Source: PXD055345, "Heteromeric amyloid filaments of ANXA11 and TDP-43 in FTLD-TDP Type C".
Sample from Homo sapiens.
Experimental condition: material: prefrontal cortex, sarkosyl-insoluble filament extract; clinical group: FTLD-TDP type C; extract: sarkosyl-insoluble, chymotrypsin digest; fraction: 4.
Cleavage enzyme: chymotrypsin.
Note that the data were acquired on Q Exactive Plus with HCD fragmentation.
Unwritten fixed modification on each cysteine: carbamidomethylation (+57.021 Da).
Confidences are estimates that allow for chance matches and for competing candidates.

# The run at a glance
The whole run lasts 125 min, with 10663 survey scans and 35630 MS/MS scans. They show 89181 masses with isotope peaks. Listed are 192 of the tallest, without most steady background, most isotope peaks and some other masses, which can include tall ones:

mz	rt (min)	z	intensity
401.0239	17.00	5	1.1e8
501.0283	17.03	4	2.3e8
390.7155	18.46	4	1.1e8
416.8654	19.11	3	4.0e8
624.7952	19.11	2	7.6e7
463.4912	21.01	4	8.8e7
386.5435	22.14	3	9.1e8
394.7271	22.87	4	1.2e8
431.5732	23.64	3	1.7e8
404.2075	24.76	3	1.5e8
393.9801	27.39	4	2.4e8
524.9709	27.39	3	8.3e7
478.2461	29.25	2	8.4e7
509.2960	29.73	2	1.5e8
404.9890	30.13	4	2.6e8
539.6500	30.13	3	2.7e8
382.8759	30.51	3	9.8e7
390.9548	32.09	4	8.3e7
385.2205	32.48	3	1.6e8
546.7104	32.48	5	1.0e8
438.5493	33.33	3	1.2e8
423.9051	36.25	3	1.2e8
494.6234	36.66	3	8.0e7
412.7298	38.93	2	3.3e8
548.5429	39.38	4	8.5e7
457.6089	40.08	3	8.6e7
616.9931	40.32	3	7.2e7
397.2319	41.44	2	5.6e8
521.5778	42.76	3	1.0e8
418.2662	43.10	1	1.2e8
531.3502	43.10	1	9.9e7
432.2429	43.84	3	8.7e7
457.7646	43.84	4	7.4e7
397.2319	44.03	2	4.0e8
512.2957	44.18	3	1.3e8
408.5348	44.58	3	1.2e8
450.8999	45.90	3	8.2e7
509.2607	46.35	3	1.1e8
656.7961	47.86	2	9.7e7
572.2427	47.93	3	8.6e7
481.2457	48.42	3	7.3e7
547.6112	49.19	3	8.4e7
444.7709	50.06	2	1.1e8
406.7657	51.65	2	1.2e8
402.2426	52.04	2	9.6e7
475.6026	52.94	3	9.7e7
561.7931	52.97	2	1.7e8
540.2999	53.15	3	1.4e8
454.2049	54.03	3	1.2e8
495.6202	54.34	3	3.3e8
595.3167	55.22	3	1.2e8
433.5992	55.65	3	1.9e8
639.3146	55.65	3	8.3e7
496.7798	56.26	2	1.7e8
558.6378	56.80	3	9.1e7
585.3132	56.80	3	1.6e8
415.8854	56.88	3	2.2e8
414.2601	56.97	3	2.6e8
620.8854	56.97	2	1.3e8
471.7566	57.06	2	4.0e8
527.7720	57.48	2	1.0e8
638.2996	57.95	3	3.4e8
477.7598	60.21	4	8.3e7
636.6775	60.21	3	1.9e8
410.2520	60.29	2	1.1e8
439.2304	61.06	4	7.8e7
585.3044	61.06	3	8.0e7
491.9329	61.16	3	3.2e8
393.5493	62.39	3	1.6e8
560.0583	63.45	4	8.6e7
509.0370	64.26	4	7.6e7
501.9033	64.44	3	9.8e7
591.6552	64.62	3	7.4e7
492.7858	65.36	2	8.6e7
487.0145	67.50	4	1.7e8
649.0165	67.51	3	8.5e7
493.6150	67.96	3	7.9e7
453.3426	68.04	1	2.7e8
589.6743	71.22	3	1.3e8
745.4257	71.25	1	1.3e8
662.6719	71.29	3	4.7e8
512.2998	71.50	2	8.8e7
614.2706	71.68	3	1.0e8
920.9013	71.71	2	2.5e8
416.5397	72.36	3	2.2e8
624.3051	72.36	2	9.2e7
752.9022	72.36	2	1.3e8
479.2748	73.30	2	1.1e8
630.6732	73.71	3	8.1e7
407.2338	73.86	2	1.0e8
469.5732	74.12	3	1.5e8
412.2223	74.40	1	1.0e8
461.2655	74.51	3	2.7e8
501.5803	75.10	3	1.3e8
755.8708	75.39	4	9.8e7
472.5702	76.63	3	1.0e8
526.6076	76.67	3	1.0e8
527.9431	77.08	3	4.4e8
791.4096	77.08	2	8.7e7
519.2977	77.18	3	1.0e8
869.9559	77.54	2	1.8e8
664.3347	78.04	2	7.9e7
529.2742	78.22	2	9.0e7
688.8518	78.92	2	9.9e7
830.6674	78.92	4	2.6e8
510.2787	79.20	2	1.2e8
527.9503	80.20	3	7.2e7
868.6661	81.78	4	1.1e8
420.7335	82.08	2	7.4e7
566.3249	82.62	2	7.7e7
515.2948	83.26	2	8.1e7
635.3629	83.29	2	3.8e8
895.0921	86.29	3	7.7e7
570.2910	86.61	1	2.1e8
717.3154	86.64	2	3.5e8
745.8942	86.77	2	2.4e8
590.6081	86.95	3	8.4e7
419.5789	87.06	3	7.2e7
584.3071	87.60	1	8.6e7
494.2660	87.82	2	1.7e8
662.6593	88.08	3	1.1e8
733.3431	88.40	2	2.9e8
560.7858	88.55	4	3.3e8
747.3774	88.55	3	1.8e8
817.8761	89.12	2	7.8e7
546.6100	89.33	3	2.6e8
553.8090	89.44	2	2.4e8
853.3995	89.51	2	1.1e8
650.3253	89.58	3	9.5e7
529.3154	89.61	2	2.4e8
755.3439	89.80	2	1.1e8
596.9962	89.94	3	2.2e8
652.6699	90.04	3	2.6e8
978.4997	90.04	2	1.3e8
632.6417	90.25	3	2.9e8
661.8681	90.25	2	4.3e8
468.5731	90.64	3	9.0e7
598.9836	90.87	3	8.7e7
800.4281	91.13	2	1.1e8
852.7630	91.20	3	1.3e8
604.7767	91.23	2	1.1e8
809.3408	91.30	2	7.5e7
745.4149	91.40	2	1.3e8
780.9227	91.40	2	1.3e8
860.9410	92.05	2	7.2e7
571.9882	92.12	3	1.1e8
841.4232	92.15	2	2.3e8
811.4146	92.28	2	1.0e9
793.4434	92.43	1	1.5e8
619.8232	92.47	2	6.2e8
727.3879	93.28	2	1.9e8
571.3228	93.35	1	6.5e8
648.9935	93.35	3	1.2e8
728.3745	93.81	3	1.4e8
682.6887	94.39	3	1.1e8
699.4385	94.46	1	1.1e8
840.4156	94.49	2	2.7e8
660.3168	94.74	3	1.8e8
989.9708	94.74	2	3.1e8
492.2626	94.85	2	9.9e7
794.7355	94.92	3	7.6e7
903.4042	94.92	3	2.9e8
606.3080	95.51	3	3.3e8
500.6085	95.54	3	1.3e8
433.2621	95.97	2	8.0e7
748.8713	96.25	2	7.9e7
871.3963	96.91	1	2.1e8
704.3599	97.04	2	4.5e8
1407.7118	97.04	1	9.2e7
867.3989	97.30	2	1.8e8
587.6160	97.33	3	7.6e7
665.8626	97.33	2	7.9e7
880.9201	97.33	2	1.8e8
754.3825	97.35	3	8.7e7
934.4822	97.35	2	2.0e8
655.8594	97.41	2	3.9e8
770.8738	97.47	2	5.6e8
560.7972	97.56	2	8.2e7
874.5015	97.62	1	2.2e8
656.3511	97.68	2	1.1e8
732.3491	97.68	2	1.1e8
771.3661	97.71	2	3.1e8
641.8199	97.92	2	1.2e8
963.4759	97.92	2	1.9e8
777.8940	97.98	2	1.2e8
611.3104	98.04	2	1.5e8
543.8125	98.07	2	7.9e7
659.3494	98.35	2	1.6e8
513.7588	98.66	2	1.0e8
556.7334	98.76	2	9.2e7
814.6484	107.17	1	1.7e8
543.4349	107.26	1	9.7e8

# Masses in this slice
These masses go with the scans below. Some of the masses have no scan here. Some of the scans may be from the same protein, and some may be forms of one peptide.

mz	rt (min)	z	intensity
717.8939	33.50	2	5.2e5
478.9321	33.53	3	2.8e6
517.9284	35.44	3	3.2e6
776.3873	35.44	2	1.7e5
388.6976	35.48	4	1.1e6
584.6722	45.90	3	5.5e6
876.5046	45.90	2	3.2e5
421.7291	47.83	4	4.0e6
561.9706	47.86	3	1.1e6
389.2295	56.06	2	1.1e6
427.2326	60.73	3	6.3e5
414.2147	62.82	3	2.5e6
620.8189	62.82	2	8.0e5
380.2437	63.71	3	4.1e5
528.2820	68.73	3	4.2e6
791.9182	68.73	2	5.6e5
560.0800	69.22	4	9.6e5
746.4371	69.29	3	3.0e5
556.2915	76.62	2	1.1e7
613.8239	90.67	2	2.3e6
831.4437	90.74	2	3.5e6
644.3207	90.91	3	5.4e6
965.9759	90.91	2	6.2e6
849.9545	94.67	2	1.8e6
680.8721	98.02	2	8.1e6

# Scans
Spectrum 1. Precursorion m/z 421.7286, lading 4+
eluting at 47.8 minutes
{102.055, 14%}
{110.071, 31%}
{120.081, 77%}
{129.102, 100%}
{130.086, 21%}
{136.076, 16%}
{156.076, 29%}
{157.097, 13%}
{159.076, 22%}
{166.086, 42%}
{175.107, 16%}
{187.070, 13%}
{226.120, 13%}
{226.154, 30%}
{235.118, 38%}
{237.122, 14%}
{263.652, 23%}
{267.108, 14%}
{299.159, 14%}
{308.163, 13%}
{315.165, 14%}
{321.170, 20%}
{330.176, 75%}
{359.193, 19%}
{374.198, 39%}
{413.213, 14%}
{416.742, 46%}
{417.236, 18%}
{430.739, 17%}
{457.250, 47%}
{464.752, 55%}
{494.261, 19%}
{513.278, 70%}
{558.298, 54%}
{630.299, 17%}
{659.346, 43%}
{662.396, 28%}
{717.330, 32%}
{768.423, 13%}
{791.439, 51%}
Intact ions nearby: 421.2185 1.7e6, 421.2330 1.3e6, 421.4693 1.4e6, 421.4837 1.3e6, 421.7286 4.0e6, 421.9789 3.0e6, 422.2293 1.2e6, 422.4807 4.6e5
Identified fragments: 102.055 is Imm-E | 110.071 is Imm-H | 120.081 is Imm-F | 157.097 is b(3)-H2O 2+ | 166.086 is y(1) | 175.107 is a(2) | 235.118 is int. PH | 267.108 is int. HE | 321.170 is b(6)-H2O 2+ | 330.176 is b(6) 2+ | 457.250 is int. KRGD | 464.752 is y(7) 2+ | 513.278 is y(8) 2+ | 659.346 is b(6) | 662.396 is y(5) | 791.439 is y(6)
Top hit: TTKRGDPHELRNIF
Match probability: 0.90

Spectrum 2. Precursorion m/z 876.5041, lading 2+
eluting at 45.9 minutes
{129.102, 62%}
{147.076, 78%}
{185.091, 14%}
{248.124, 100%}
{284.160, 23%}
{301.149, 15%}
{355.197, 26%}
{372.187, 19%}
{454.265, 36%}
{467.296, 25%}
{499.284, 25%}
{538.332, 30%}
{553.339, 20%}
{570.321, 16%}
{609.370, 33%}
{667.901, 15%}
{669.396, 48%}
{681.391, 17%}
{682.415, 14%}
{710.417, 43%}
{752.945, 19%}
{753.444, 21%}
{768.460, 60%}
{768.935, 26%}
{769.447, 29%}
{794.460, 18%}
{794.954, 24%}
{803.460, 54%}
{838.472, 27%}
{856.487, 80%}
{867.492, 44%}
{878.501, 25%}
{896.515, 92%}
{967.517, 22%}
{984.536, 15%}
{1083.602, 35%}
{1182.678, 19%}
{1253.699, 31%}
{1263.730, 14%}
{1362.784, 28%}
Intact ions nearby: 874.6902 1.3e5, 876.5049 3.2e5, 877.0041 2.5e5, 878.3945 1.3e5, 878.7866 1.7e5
Identified fragments: 147.076 is y(1) | 185.091 is int. SP | 248.124 is y(2) | 284.160 is int. PSV | 301.149 is y(3)-H2O | 355.197 is int. PSVA | 372.187 is y(4)-H2O | 454.265 is int. PSVAV | 467.296 is int. PKAAV | 499.284 is b(5) | 538.332 is int. PKAAVA | 570.321 is b(6) | 667.901 is y(14)-H2O 2+ | 669.396 is b(7) | 752.945 is b(16) 2+ | 753.444 is b(16) 2+ isotope | 768.460 is b(8) | 768.935 is y(16) 2+ | 794.460 is b(17)-H2O 2+ | 794.954 is b(17)-NH3 2+ | 803.460 is b(17) 2+ | 838.472 is y(9)-H2O | 856.487 is y(9) | 867.492 is precursor-H2O 2+ | 878.501 is b(9)-H2O | 896.515 is b(9) | 967.517 is y(10)-NH3 | 984.536 is y(10) | 1083.602 is y(11) | 1182.678 is y(12) | 1253.699 is y(13) | 1263.730 is b(13) | 1362.784 is b(14)
Top hit: KSPSVAVVQPKAAVAATQ
Match probability: 0.99

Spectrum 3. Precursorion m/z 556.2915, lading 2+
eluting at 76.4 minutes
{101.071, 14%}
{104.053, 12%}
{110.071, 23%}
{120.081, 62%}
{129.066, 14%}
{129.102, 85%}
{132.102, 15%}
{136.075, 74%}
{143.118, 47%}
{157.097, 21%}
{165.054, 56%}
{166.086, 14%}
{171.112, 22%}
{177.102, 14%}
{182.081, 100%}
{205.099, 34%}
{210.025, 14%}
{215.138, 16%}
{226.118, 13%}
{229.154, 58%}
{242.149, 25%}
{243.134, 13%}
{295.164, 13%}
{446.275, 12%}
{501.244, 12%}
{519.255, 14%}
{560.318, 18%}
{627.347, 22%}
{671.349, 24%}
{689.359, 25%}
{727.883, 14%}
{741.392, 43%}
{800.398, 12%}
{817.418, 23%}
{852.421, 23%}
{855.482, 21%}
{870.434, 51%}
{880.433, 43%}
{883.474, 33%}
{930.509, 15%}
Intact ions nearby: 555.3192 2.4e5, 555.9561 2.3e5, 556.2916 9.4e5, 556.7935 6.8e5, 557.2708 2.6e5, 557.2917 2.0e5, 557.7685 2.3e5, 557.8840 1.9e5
Identified fragments: 101.071 is a(2) | 120.081 is Imm-F | 129.066 is b(2) | 136.075 is Imm-Y | 143.118 is int. GI-CO | 171.112 is int. GI | 182.081 is y(1) | 215.138 is int. IE-CO | 242.149 is b(3) | 243.134 is int. IE | 295.164 is y(2) | 446.275 is int. KFGL | 519.255 is int. ENKF | 627.347 is y(5) | 741.392 is y(6) | 800.398 is b(8)-NH3 | 817.418 is b(8) | 852.421 is y(7)-H2O | 870.434 is y(7) | 930.509 is b(9)
Top hit: AGIENKFGLY
Match probability: 0.99

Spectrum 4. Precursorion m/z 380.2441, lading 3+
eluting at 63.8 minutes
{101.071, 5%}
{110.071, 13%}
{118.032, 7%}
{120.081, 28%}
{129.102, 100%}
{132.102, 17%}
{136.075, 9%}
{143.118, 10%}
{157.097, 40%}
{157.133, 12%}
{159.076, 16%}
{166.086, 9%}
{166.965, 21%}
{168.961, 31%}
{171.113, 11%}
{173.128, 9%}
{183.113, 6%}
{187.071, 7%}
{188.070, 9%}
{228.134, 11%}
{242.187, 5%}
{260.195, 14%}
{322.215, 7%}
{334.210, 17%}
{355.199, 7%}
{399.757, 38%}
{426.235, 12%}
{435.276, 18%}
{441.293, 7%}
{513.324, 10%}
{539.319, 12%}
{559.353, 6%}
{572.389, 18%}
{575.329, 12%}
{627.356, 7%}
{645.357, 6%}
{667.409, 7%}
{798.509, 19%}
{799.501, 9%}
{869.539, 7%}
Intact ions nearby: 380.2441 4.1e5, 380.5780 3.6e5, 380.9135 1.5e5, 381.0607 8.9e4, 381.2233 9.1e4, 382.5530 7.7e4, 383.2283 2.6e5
Identified fragments: 132.102 is y(1) | 143.118 is a(2) | 171.113 is b(2) | 228.134 is int. GVA | 242.187 is a(3) | 260.195 is y(2) | 355.199 is int. PEK | 399.757 is y(7) 2+ | 426.235 is int. APEK | 435.276 is y(8) 2+ | 513.324 is y(10) 2+ | 539.319 is int. PEKAI | 667.409 is int. PEKAIK | 798.509 is y(7) | 869.539 is y(8)
Top hit: IGVAPEKAIKL
Match probability: 0.85
Next best: LGVAPEKAIKL (0.15)
Leucine and isoleucine cannot be told apart here.

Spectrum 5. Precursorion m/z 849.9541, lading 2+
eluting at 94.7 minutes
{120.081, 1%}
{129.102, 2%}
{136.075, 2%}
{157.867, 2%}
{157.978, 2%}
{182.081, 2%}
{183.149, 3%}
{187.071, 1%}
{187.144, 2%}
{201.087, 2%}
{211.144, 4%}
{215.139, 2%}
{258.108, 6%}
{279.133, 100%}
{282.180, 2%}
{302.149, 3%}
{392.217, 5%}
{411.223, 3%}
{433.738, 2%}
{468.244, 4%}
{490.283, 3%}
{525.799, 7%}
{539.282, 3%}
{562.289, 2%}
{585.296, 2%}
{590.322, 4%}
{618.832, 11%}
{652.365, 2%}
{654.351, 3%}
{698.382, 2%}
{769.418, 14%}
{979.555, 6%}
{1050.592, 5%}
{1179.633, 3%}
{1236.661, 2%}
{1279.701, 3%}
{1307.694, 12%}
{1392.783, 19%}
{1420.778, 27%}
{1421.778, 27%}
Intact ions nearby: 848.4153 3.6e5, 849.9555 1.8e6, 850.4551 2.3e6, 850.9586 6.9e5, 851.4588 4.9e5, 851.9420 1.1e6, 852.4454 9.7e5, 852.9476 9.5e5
Identified fragments: 136.075 is Imm-Y | 182.081 is y(1) | 183.149 is int. PL-CO | 187.071 is b(2) | 201.087 is int. AE | 211.144 is int. PL | 258.108 is int. AEG | 279.133 is y(2) | 282.180 is int. IAP | 392.217 is y(3) | 411.223 is int. PLAE | 433.738 is b(8) 2+ | 468.244 is int. PLAEG | 490.283 is b(9) 2+ | 525.799 is b(10) 2+ | 539.282 is int. PLAEGA | 585.296 is b(5) | 590.322 is b(11) 2+ | 618.832 is b(12) 2+ | 654.351 is b(13) 2+ | 698.382 is b(6) | 769.418 is b(7) | 979.555 is b(9) | 1050.592 is b(10) | 1179.633 is b(11) | 1236.661 is b(12) | 1279.701 is a(13) | 1307.694 is b(13) | 1392.783 is a(14) | 1420.778 is b(14) | 1421.778 is b(14) isotope
Top hit: ADIERIAPLAEGALPY
Match probability: 0.99

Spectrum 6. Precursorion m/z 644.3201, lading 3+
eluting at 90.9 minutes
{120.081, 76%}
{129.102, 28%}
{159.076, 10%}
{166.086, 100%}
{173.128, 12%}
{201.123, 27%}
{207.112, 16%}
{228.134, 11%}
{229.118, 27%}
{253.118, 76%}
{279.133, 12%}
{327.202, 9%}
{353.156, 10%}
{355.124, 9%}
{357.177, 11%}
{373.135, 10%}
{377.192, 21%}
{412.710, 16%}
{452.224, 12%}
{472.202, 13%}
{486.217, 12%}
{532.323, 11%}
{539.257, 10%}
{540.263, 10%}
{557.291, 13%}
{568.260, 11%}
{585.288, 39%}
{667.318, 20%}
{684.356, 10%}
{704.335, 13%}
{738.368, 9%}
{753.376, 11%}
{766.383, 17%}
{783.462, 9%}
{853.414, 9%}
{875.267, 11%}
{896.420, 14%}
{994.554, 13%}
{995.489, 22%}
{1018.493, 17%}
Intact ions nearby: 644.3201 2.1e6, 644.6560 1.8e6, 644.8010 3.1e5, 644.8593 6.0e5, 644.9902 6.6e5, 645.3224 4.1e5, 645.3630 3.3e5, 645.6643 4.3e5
Identified fragments: 120.081 is Imm-F | 159.076 is int. SA | 166.086 is y(1) | 201.123 is a(2) | 228.134 is int. NL | 229.118 is b(2) | 253.118 is y(2) | 327.202 is int. NLV | 353.156 is int. SHQ | 355.124 is int. EEN-H2O | 357.177 is int. ENL | 373.135 is int. EEN | 452.224 is int. SHQV | 472.202 is b(4) | 486.217 is int. EENL | 557.291 is a(5) | 568.260 is b(5)-NH3 | 585.288 is b(5) | 684.356 is b(6) | 704.335 is y(6) | 753.376 is b(7)-H2O | 1018.493 is y(10)
Top hit: VEENLVSAAGGSISHQVSF
Match probability: 0.90

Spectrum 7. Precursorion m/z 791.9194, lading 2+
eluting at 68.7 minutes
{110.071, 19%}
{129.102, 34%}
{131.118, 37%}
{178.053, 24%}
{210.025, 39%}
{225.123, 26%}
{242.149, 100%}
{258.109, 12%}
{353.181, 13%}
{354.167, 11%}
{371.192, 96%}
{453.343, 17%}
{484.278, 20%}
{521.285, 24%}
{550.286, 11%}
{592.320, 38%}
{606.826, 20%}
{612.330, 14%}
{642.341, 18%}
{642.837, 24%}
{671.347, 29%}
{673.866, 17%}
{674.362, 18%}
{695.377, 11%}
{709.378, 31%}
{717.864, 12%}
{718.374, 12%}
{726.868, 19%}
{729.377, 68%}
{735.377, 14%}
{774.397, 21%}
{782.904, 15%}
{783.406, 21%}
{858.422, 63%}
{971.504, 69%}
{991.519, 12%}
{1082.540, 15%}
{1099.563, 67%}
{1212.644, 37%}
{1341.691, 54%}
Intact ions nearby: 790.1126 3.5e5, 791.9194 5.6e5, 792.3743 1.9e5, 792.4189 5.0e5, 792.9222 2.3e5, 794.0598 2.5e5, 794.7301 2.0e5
Identified fragments: 110.071 is Imm-H | 225.123 is b(2)-NH3 | 242.149 is b(2) | 258.109 is int. QE | 353.181 is b(3)-H2O | 354.167 is b(3)-NH3 | 371.192 is b(3) | 484.278 is b(4) | 521.285 is y(4) | 550.286 is y(9) 2+ | 592.320 is y(5) | 606.826 is y(10) 2+ | 612.330 is b(5) | 671.347 is y(11) 2+ | 673.866 is b(11) 2+ | 674.362 is b(11) 2+ isotope | 709.378 is b(12) 2+ | 726.868 is y(12)-NH3 2+ | 729.377 is y(6) | 735.377 is y(12) 2+ | 783.406 is precursor-NH3 2+ | 858.422 is y(7) | 971.504 is y(8) | 991.519 is b(8) | 1082.540 is y(9)-NH3 | 1099.563 is y(9) | 1212.644 is y(10) | 1341.691 is y(11)
Top hit: LQELQLEHARQAF
Match probability: 0.99

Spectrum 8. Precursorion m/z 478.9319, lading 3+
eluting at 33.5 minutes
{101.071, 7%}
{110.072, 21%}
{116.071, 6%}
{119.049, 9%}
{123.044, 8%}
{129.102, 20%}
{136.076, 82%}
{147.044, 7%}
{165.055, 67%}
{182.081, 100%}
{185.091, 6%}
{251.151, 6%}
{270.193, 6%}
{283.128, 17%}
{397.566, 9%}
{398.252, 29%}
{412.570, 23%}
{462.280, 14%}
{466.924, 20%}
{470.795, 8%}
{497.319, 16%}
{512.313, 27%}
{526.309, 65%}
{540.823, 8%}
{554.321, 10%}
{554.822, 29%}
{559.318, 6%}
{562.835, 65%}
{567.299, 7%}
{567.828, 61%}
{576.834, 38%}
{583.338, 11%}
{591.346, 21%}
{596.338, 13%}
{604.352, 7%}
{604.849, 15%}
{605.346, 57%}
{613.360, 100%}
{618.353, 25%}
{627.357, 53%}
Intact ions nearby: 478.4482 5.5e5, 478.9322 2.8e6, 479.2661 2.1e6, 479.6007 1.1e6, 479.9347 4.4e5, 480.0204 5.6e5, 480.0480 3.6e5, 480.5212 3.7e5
Identified fragments: 101.071 is Imm-Q | 136.076 is Imm-Y | 182.081 is y(1) | 270.193 is b(2) | 283.128 is y(2) | 398.252 is b(3) | 462.280 is b(9) 2+ | 497.319 is b(4) | 526.309 is b(10) 2+ | 567.828 is b(11)-H2O 2+ | 576.834 is b(11) 2+ | 618.353 is b(12)-H2O 2+ | 627.357 is b(12) 2+
Top hit: RLQVAARAGQTTY
Match probability: 0.99

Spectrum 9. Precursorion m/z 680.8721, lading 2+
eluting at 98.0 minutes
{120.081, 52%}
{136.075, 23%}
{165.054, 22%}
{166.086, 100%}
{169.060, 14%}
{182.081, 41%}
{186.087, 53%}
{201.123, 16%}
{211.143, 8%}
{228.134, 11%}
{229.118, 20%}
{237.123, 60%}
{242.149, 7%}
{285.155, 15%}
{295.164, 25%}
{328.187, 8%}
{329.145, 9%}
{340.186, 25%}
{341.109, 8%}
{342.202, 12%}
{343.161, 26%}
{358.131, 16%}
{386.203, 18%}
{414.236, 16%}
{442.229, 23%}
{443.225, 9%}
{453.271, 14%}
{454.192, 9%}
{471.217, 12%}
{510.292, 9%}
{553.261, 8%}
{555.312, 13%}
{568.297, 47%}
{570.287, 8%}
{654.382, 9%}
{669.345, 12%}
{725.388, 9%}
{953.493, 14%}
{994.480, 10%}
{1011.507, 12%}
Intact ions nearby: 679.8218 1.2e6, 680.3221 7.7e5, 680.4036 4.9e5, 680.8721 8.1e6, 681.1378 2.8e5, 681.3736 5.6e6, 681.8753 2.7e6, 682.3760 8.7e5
Identified fragments: 136.075 is Imm-Y | 169.060 is b(2)-NH3 | 182.081 is y(1) | 186.087 is b(2) | 285.155 is b(3) | 295.164 is y(2) | 340.186 is int. PLE | 342.202 is int. IDI | 386.203 is b(4) | 453.271 is int. PLEI | 568.297 is int. PLEID | 725.388 is b(7) | 953.493 is b(9)
Top hit: GQVTPLEIDILY
Match probability: 0.99

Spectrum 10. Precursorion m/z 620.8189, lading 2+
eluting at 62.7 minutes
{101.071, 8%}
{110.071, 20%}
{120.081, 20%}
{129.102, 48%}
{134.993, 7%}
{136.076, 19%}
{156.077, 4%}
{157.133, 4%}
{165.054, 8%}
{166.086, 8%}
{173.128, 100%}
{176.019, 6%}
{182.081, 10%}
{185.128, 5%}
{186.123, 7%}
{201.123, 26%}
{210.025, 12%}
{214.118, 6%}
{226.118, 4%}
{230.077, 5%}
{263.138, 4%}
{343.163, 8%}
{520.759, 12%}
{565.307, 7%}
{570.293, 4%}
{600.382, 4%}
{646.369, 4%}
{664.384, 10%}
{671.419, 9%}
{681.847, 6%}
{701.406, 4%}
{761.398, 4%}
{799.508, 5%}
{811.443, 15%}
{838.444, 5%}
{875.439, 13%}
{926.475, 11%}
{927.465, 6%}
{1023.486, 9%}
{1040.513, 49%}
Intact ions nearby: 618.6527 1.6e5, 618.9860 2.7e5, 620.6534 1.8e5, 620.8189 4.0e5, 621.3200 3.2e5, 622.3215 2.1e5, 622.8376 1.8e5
Identified fragments: 120.081 is Imm-F | 166.086 is y(1) | 173.128 is a(2) | 186.123 is int. VN-CO | 201.123 is b(2) | 214.118 is int. VN | 230.077 is int. ND | 520.759 is y(8) 2+ | 565.307 is y(4) | 570.293 is y(9) 2+ | 646.369 is y(5)-H2O | 664.384 is y(5) | 811.443 is y(6) | 926.475 is y(7) | 1023.486 is y(8)-NH3 | 1040.513 is y(8)
Top hit: TVNDFVRDKF
Match probability: 0.99

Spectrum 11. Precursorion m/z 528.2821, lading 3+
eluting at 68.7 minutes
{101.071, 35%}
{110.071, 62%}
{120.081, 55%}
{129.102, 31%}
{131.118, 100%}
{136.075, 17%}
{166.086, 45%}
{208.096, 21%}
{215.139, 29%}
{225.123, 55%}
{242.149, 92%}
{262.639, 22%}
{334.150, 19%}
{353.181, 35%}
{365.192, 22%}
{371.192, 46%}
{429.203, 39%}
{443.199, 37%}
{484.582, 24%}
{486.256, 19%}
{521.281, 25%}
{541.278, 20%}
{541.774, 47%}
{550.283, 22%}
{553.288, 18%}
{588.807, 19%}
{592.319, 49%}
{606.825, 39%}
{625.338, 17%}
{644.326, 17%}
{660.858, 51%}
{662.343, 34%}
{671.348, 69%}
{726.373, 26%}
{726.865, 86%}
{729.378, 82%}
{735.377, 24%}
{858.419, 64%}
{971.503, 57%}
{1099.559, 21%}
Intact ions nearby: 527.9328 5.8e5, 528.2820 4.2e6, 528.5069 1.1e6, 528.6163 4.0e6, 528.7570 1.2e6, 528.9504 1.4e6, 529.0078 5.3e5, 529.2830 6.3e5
The same neutral mass as scan 7, in a different charge state and at about the same time. The peaks in common include that scan's y(6), y(7), y(8), y(9), y(9) 2+, y(10) 2+, y(11) 2+ and y(12) 2+.
Identified fragments: 101.071 is Imm-Q | 110.071 is Imm-H | 120.081 is Imm-F | 166.086 is y(1) | 225.123 is b(2)-NH3 | 242.149 is b(2) | 353.181 is b(3)-H2O | 365.192 is y(6) 2+ | 371.192 is b(3) | 486.256 is y(8) 2+ | 521.281 is y(4) | 541.278 is y(9)-H2O 2+ | 541.774 is y(9)-NH3 2+ | 550.283 is y(9) 2+ | 592.319 is y(5) | 606.825 is y(10) 2+ | 662.343 is y(11)-H2O 2+ | 671.348 is y(11) 2+ | 726.373 is y(12)-H2O 2+ | 726.865 is y(12)-NH3 2+ | 729.378 is y(6) | 735.377 is y(12) 2+ | 858.419 is y(7) | 971.503 is y(8) | 1099.559 is y(9)
Top hit: LQELQLEHARQAF
Match probability: 0.99

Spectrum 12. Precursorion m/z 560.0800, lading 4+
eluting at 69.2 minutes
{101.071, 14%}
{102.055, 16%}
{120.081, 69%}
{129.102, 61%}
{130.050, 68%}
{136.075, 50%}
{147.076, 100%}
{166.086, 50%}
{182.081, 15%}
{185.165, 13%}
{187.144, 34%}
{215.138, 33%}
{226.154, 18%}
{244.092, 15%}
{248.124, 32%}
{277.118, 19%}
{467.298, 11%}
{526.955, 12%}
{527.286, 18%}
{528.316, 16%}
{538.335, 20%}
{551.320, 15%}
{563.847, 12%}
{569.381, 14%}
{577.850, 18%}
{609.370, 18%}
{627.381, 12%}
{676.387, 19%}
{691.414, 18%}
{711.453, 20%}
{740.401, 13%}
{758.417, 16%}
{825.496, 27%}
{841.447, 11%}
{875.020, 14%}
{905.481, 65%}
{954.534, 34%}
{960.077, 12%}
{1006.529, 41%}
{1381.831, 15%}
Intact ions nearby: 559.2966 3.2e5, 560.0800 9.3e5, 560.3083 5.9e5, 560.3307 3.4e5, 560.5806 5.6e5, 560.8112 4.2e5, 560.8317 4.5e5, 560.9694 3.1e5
Compared with scan 2, this peptide measures about 485.30 Da heavier. Shared peaks include scan 2's y(1) and y(2). Moved by the same mass: that scan's b(9) to 1381.831 (b(13) here).
Identified fragments: 101.071 is Imm-Q | 120.081 is Imm-F | 130.050 is y(1)-NH3 | 147.076 is y(1) | 248.124 is y(2) | 467.298 is int. PKAAV | 528.316 is b(10) 2+ | 538.335 is int. PKAAVA | 577.850 is b(11) 2+ | 627.381 is b(12) 2+ | 676.387 is y(20) 3+ | 691.414 is b(13) 2+ | 875.020 is b(17) 2+ | 960.077 is b(19) 2+ | 1381.831 is b(13)
Top hit: LPKFKSPSVAVVQPKAAVAATQ
Match probability: 0.90

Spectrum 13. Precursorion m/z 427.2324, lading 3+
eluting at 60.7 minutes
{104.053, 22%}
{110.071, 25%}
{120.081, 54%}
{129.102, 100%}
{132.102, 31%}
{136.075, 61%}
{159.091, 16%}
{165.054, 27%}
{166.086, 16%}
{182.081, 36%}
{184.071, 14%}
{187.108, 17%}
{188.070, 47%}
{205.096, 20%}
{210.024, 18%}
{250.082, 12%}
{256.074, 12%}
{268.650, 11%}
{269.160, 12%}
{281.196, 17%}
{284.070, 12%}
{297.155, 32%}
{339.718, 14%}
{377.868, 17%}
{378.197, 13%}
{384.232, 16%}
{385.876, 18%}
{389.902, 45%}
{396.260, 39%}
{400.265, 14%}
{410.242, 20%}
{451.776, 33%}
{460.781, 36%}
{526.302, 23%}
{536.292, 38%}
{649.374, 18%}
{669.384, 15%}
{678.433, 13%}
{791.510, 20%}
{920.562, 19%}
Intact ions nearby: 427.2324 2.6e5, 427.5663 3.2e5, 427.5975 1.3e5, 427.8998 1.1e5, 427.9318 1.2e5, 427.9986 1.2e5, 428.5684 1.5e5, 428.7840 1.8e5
Identified fragments: 104.053 is Imm-M | 136.075 is Imm-Y | 182.081 is y(1) | 339.718 is y(5) 2+ | 396.260 is y(6) 2+ | 451.776 is y(7)-H2O 2+ | 460.781 is y(7) 2+ | 526.302 is y(8) 2+ | 678.433 is y(5) | 791.510 is y(6) | 920.562 is y(7)
Top hit: NNMELVRKIY
Match probability: 0.99

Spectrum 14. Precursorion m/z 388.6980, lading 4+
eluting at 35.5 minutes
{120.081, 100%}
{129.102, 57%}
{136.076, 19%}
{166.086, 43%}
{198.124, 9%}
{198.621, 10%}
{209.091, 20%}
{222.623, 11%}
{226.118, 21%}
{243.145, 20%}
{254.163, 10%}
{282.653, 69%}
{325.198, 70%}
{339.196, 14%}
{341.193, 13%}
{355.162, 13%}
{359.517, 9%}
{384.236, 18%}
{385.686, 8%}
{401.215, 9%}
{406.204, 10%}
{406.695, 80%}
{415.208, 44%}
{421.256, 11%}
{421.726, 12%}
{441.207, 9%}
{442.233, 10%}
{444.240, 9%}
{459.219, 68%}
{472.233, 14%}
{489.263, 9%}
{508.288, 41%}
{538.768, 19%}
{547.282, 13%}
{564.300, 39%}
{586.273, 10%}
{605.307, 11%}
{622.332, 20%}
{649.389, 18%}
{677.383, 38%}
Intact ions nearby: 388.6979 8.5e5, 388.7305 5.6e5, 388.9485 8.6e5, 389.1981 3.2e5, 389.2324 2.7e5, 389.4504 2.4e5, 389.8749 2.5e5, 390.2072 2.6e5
Identified fragments: 120.081 is Imm-F | 166.086 is y(1) | 226.118 is b(2)-NH3 | 243.145 is b(2) | 341.193 is int. PRS | 421.256 is y(3) | 441.207 is b(4)-H2O | 459.219 is b(4) | 472.233 is int. PRSM | 508.288 is y(4) | 538.768 is y(9)-NH3 2+ | 547.282 is y(9) 2+ | 586.273 is int. PRSMN | 605.307 is y(5)-NH3 | 622.332 is y(5)
Top hit: NKTDPRSMNSRVF
Match probability: 0.99

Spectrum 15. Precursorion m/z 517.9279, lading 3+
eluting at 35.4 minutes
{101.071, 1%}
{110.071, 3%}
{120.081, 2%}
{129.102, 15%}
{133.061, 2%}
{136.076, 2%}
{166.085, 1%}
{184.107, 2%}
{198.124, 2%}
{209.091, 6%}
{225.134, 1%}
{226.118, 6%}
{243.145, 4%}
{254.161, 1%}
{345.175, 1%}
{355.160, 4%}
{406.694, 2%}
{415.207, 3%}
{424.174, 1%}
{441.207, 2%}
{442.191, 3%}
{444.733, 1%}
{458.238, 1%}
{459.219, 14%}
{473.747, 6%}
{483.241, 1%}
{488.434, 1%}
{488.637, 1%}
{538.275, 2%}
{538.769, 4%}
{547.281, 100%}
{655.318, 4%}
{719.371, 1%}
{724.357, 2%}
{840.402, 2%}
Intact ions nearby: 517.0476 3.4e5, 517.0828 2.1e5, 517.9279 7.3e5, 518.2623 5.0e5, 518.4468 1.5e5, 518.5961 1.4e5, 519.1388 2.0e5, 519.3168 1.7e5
The same neutral mass as scan 14, in a different charge state and at about the same time. Shared peaks include that scan's b(2), b(4), y(1) and y(9) 2+.
Identified fragments: 120.081 is Imm-F | 166.085 is y(1) | 225.134 is b(2)-H2O | 226.118 is b(2)-NH3 | 243.145 is b(2) | 254.161 is int. PR | 345.175 is int. KTD | 441.207 is b(4)-H2O | 442.191 is b(4)-NH3 | 459.219 is b(4) | 538.275 is y(9)-H2O 2+ | 538.769 is y(9)-NH3 2+ | 547.281 is y(9) 2+ | 655.318 is y(11) 2+ | 719.371 is y(12) 2+ | 840.402 is y(7)
Top hit: NKTDPRSMNSRVF
Match probability: 0.90

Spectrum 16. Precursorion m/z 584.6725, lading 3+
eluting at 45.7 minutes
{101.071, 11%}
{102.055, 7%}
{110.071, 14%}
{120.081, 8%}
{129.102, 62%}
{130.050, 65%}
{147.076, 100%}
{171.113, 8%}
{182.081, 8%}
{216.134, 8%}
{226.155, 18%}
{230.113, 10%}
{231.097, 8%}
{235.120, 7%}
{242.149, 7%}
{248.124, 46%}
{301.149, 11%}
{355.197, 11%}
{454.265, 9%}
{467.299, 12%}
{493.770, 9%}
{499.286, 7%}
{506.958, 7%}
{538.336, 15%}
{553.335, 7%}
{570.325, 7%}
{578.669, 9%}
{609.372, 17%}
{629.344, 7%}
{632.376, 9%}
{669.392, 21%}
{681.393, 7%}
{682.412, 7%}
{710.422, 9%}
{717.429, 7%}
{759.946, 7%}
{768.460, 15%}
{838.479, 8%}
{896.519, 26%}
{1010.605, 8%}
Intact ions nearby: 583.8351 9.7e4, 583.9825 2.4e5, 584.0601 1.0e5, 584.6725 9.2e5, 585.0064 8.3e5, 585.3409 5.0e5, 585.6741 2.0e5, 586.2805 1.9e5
Same neutral mass as scan 2, in a different charge state and at about the same time. The peaks in common include scan 2's b(5), b(6), b(7), b(8), b(9), y(1) and y(2).
Identified fragments: 101.071 is Imm-Q | 130.050 is y(1)-NH3 | 147.076 is y(1) | 171.113 is int. VA | 216.134 is b(2) | 226.155 is int. PK | 230.113 is y(2)-H2O | 231.097 is y(2)-NH3 | 242.149 is int. AAV | 248.124 is y(2) | 301.149 is y(3)-H2O | 355.197 is int. PSVA | 454.265 is int. PSVAV | 467.299 is int. PKAAV | 499.286 is b(5) | 538.336 is int. PKAAVA | 553.335 is int. PSVAVV | 570.325 is b(6) | 578.669 is precursor-H2O 3+ | 632.376 is b(13) 2+ | 669.392 is b(7) | 717.429 is b(15) 2+ | 768.460 is b(8) | 838.479 is y(9)-H2O | 896.519 is b(9)
Top hit: KSPSVAVVQPKAAVAATQ
Match probability: 0.99

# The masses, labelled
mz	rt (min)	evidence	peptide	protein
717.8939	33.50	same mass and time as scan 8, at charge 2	RLQVAARAGQTTY	SLC25A12 (or a close relative)
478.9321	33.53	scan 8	RLQVAARAGQTTY	SLC25A12 (or a close relative)
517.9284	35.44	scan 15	NKTDPRSMNSRVF	HNRNPC
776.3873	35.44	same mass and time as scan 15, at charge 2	NKTDPRSMNSRVF	HNRNPC
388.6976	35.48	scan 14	NKTDPRSMNSRVF	HNRNPC
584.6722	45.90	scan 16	KSPSVAVVQPKAAVAATQ	SLC25A12
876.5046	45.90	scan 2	KSPSVAVVQPKAAVAATQ	SLC25A12
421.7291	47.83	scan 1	TTKRGDPHELRNIF	SLC25A12
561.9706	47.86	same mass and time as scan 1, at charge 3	TTKRGDPHELRNIF	SLC25A12
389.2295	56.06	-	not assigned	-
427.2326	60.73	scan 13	NNMELVRKIY	SLC25A12
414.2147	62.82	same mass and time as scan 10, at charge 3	TVNDFVRDKF	SLC25A12 (or a close relative)
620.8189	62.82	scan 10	TVNDFVRDKF	SLC25A12 (or a close relative)
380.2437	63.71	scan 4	IGVAPEKAIKL	SLC25A12 (or a close relative)
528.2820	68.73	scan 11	LQELQLEHARQAF	SLC25A12
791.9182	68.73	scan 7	LQELQLEHARQAF	SLC25A12
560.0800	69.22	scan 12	LPKFKSPSVAVVQPKAAVAATQ	SLC25A12
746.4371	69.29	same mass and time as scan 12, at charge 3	LPKFKSPSVAVVQPKAAVAATQ	SLC25A12
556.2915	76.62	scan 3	AGIENKFGLY	SLC25A12 (or a close relative)
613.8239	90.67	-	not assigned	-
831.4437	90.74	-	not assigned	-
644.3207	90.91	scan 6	VEENLVSAAGGSISHQVSF	SLC25A12
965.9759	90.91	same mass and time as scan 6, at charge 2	VEENLVSAAGGSISHQVSF	SLC25A12
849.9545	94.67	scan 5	ADIERIAPLAEGALPY	SLC25A12
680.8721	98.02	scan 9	GQVTPLEIDILY	SLC25A12

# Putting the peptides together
- Scans 1, 2, 3, 4, 5, 6, 7, 8, 9, 10, 11, 12, 13 and 16: 12 peptides of Electrogenic aspartate/glutamate antiporter SLC25A12, mitochondrial (SLC25A12, O75746). These scans cover residues 7-20, 154-166, 198-216, 227-236, 261-272, 287-302, 397-417, 545-557 and 647-678 of its 678 residues. 4 of the peptides could also come from a close relative.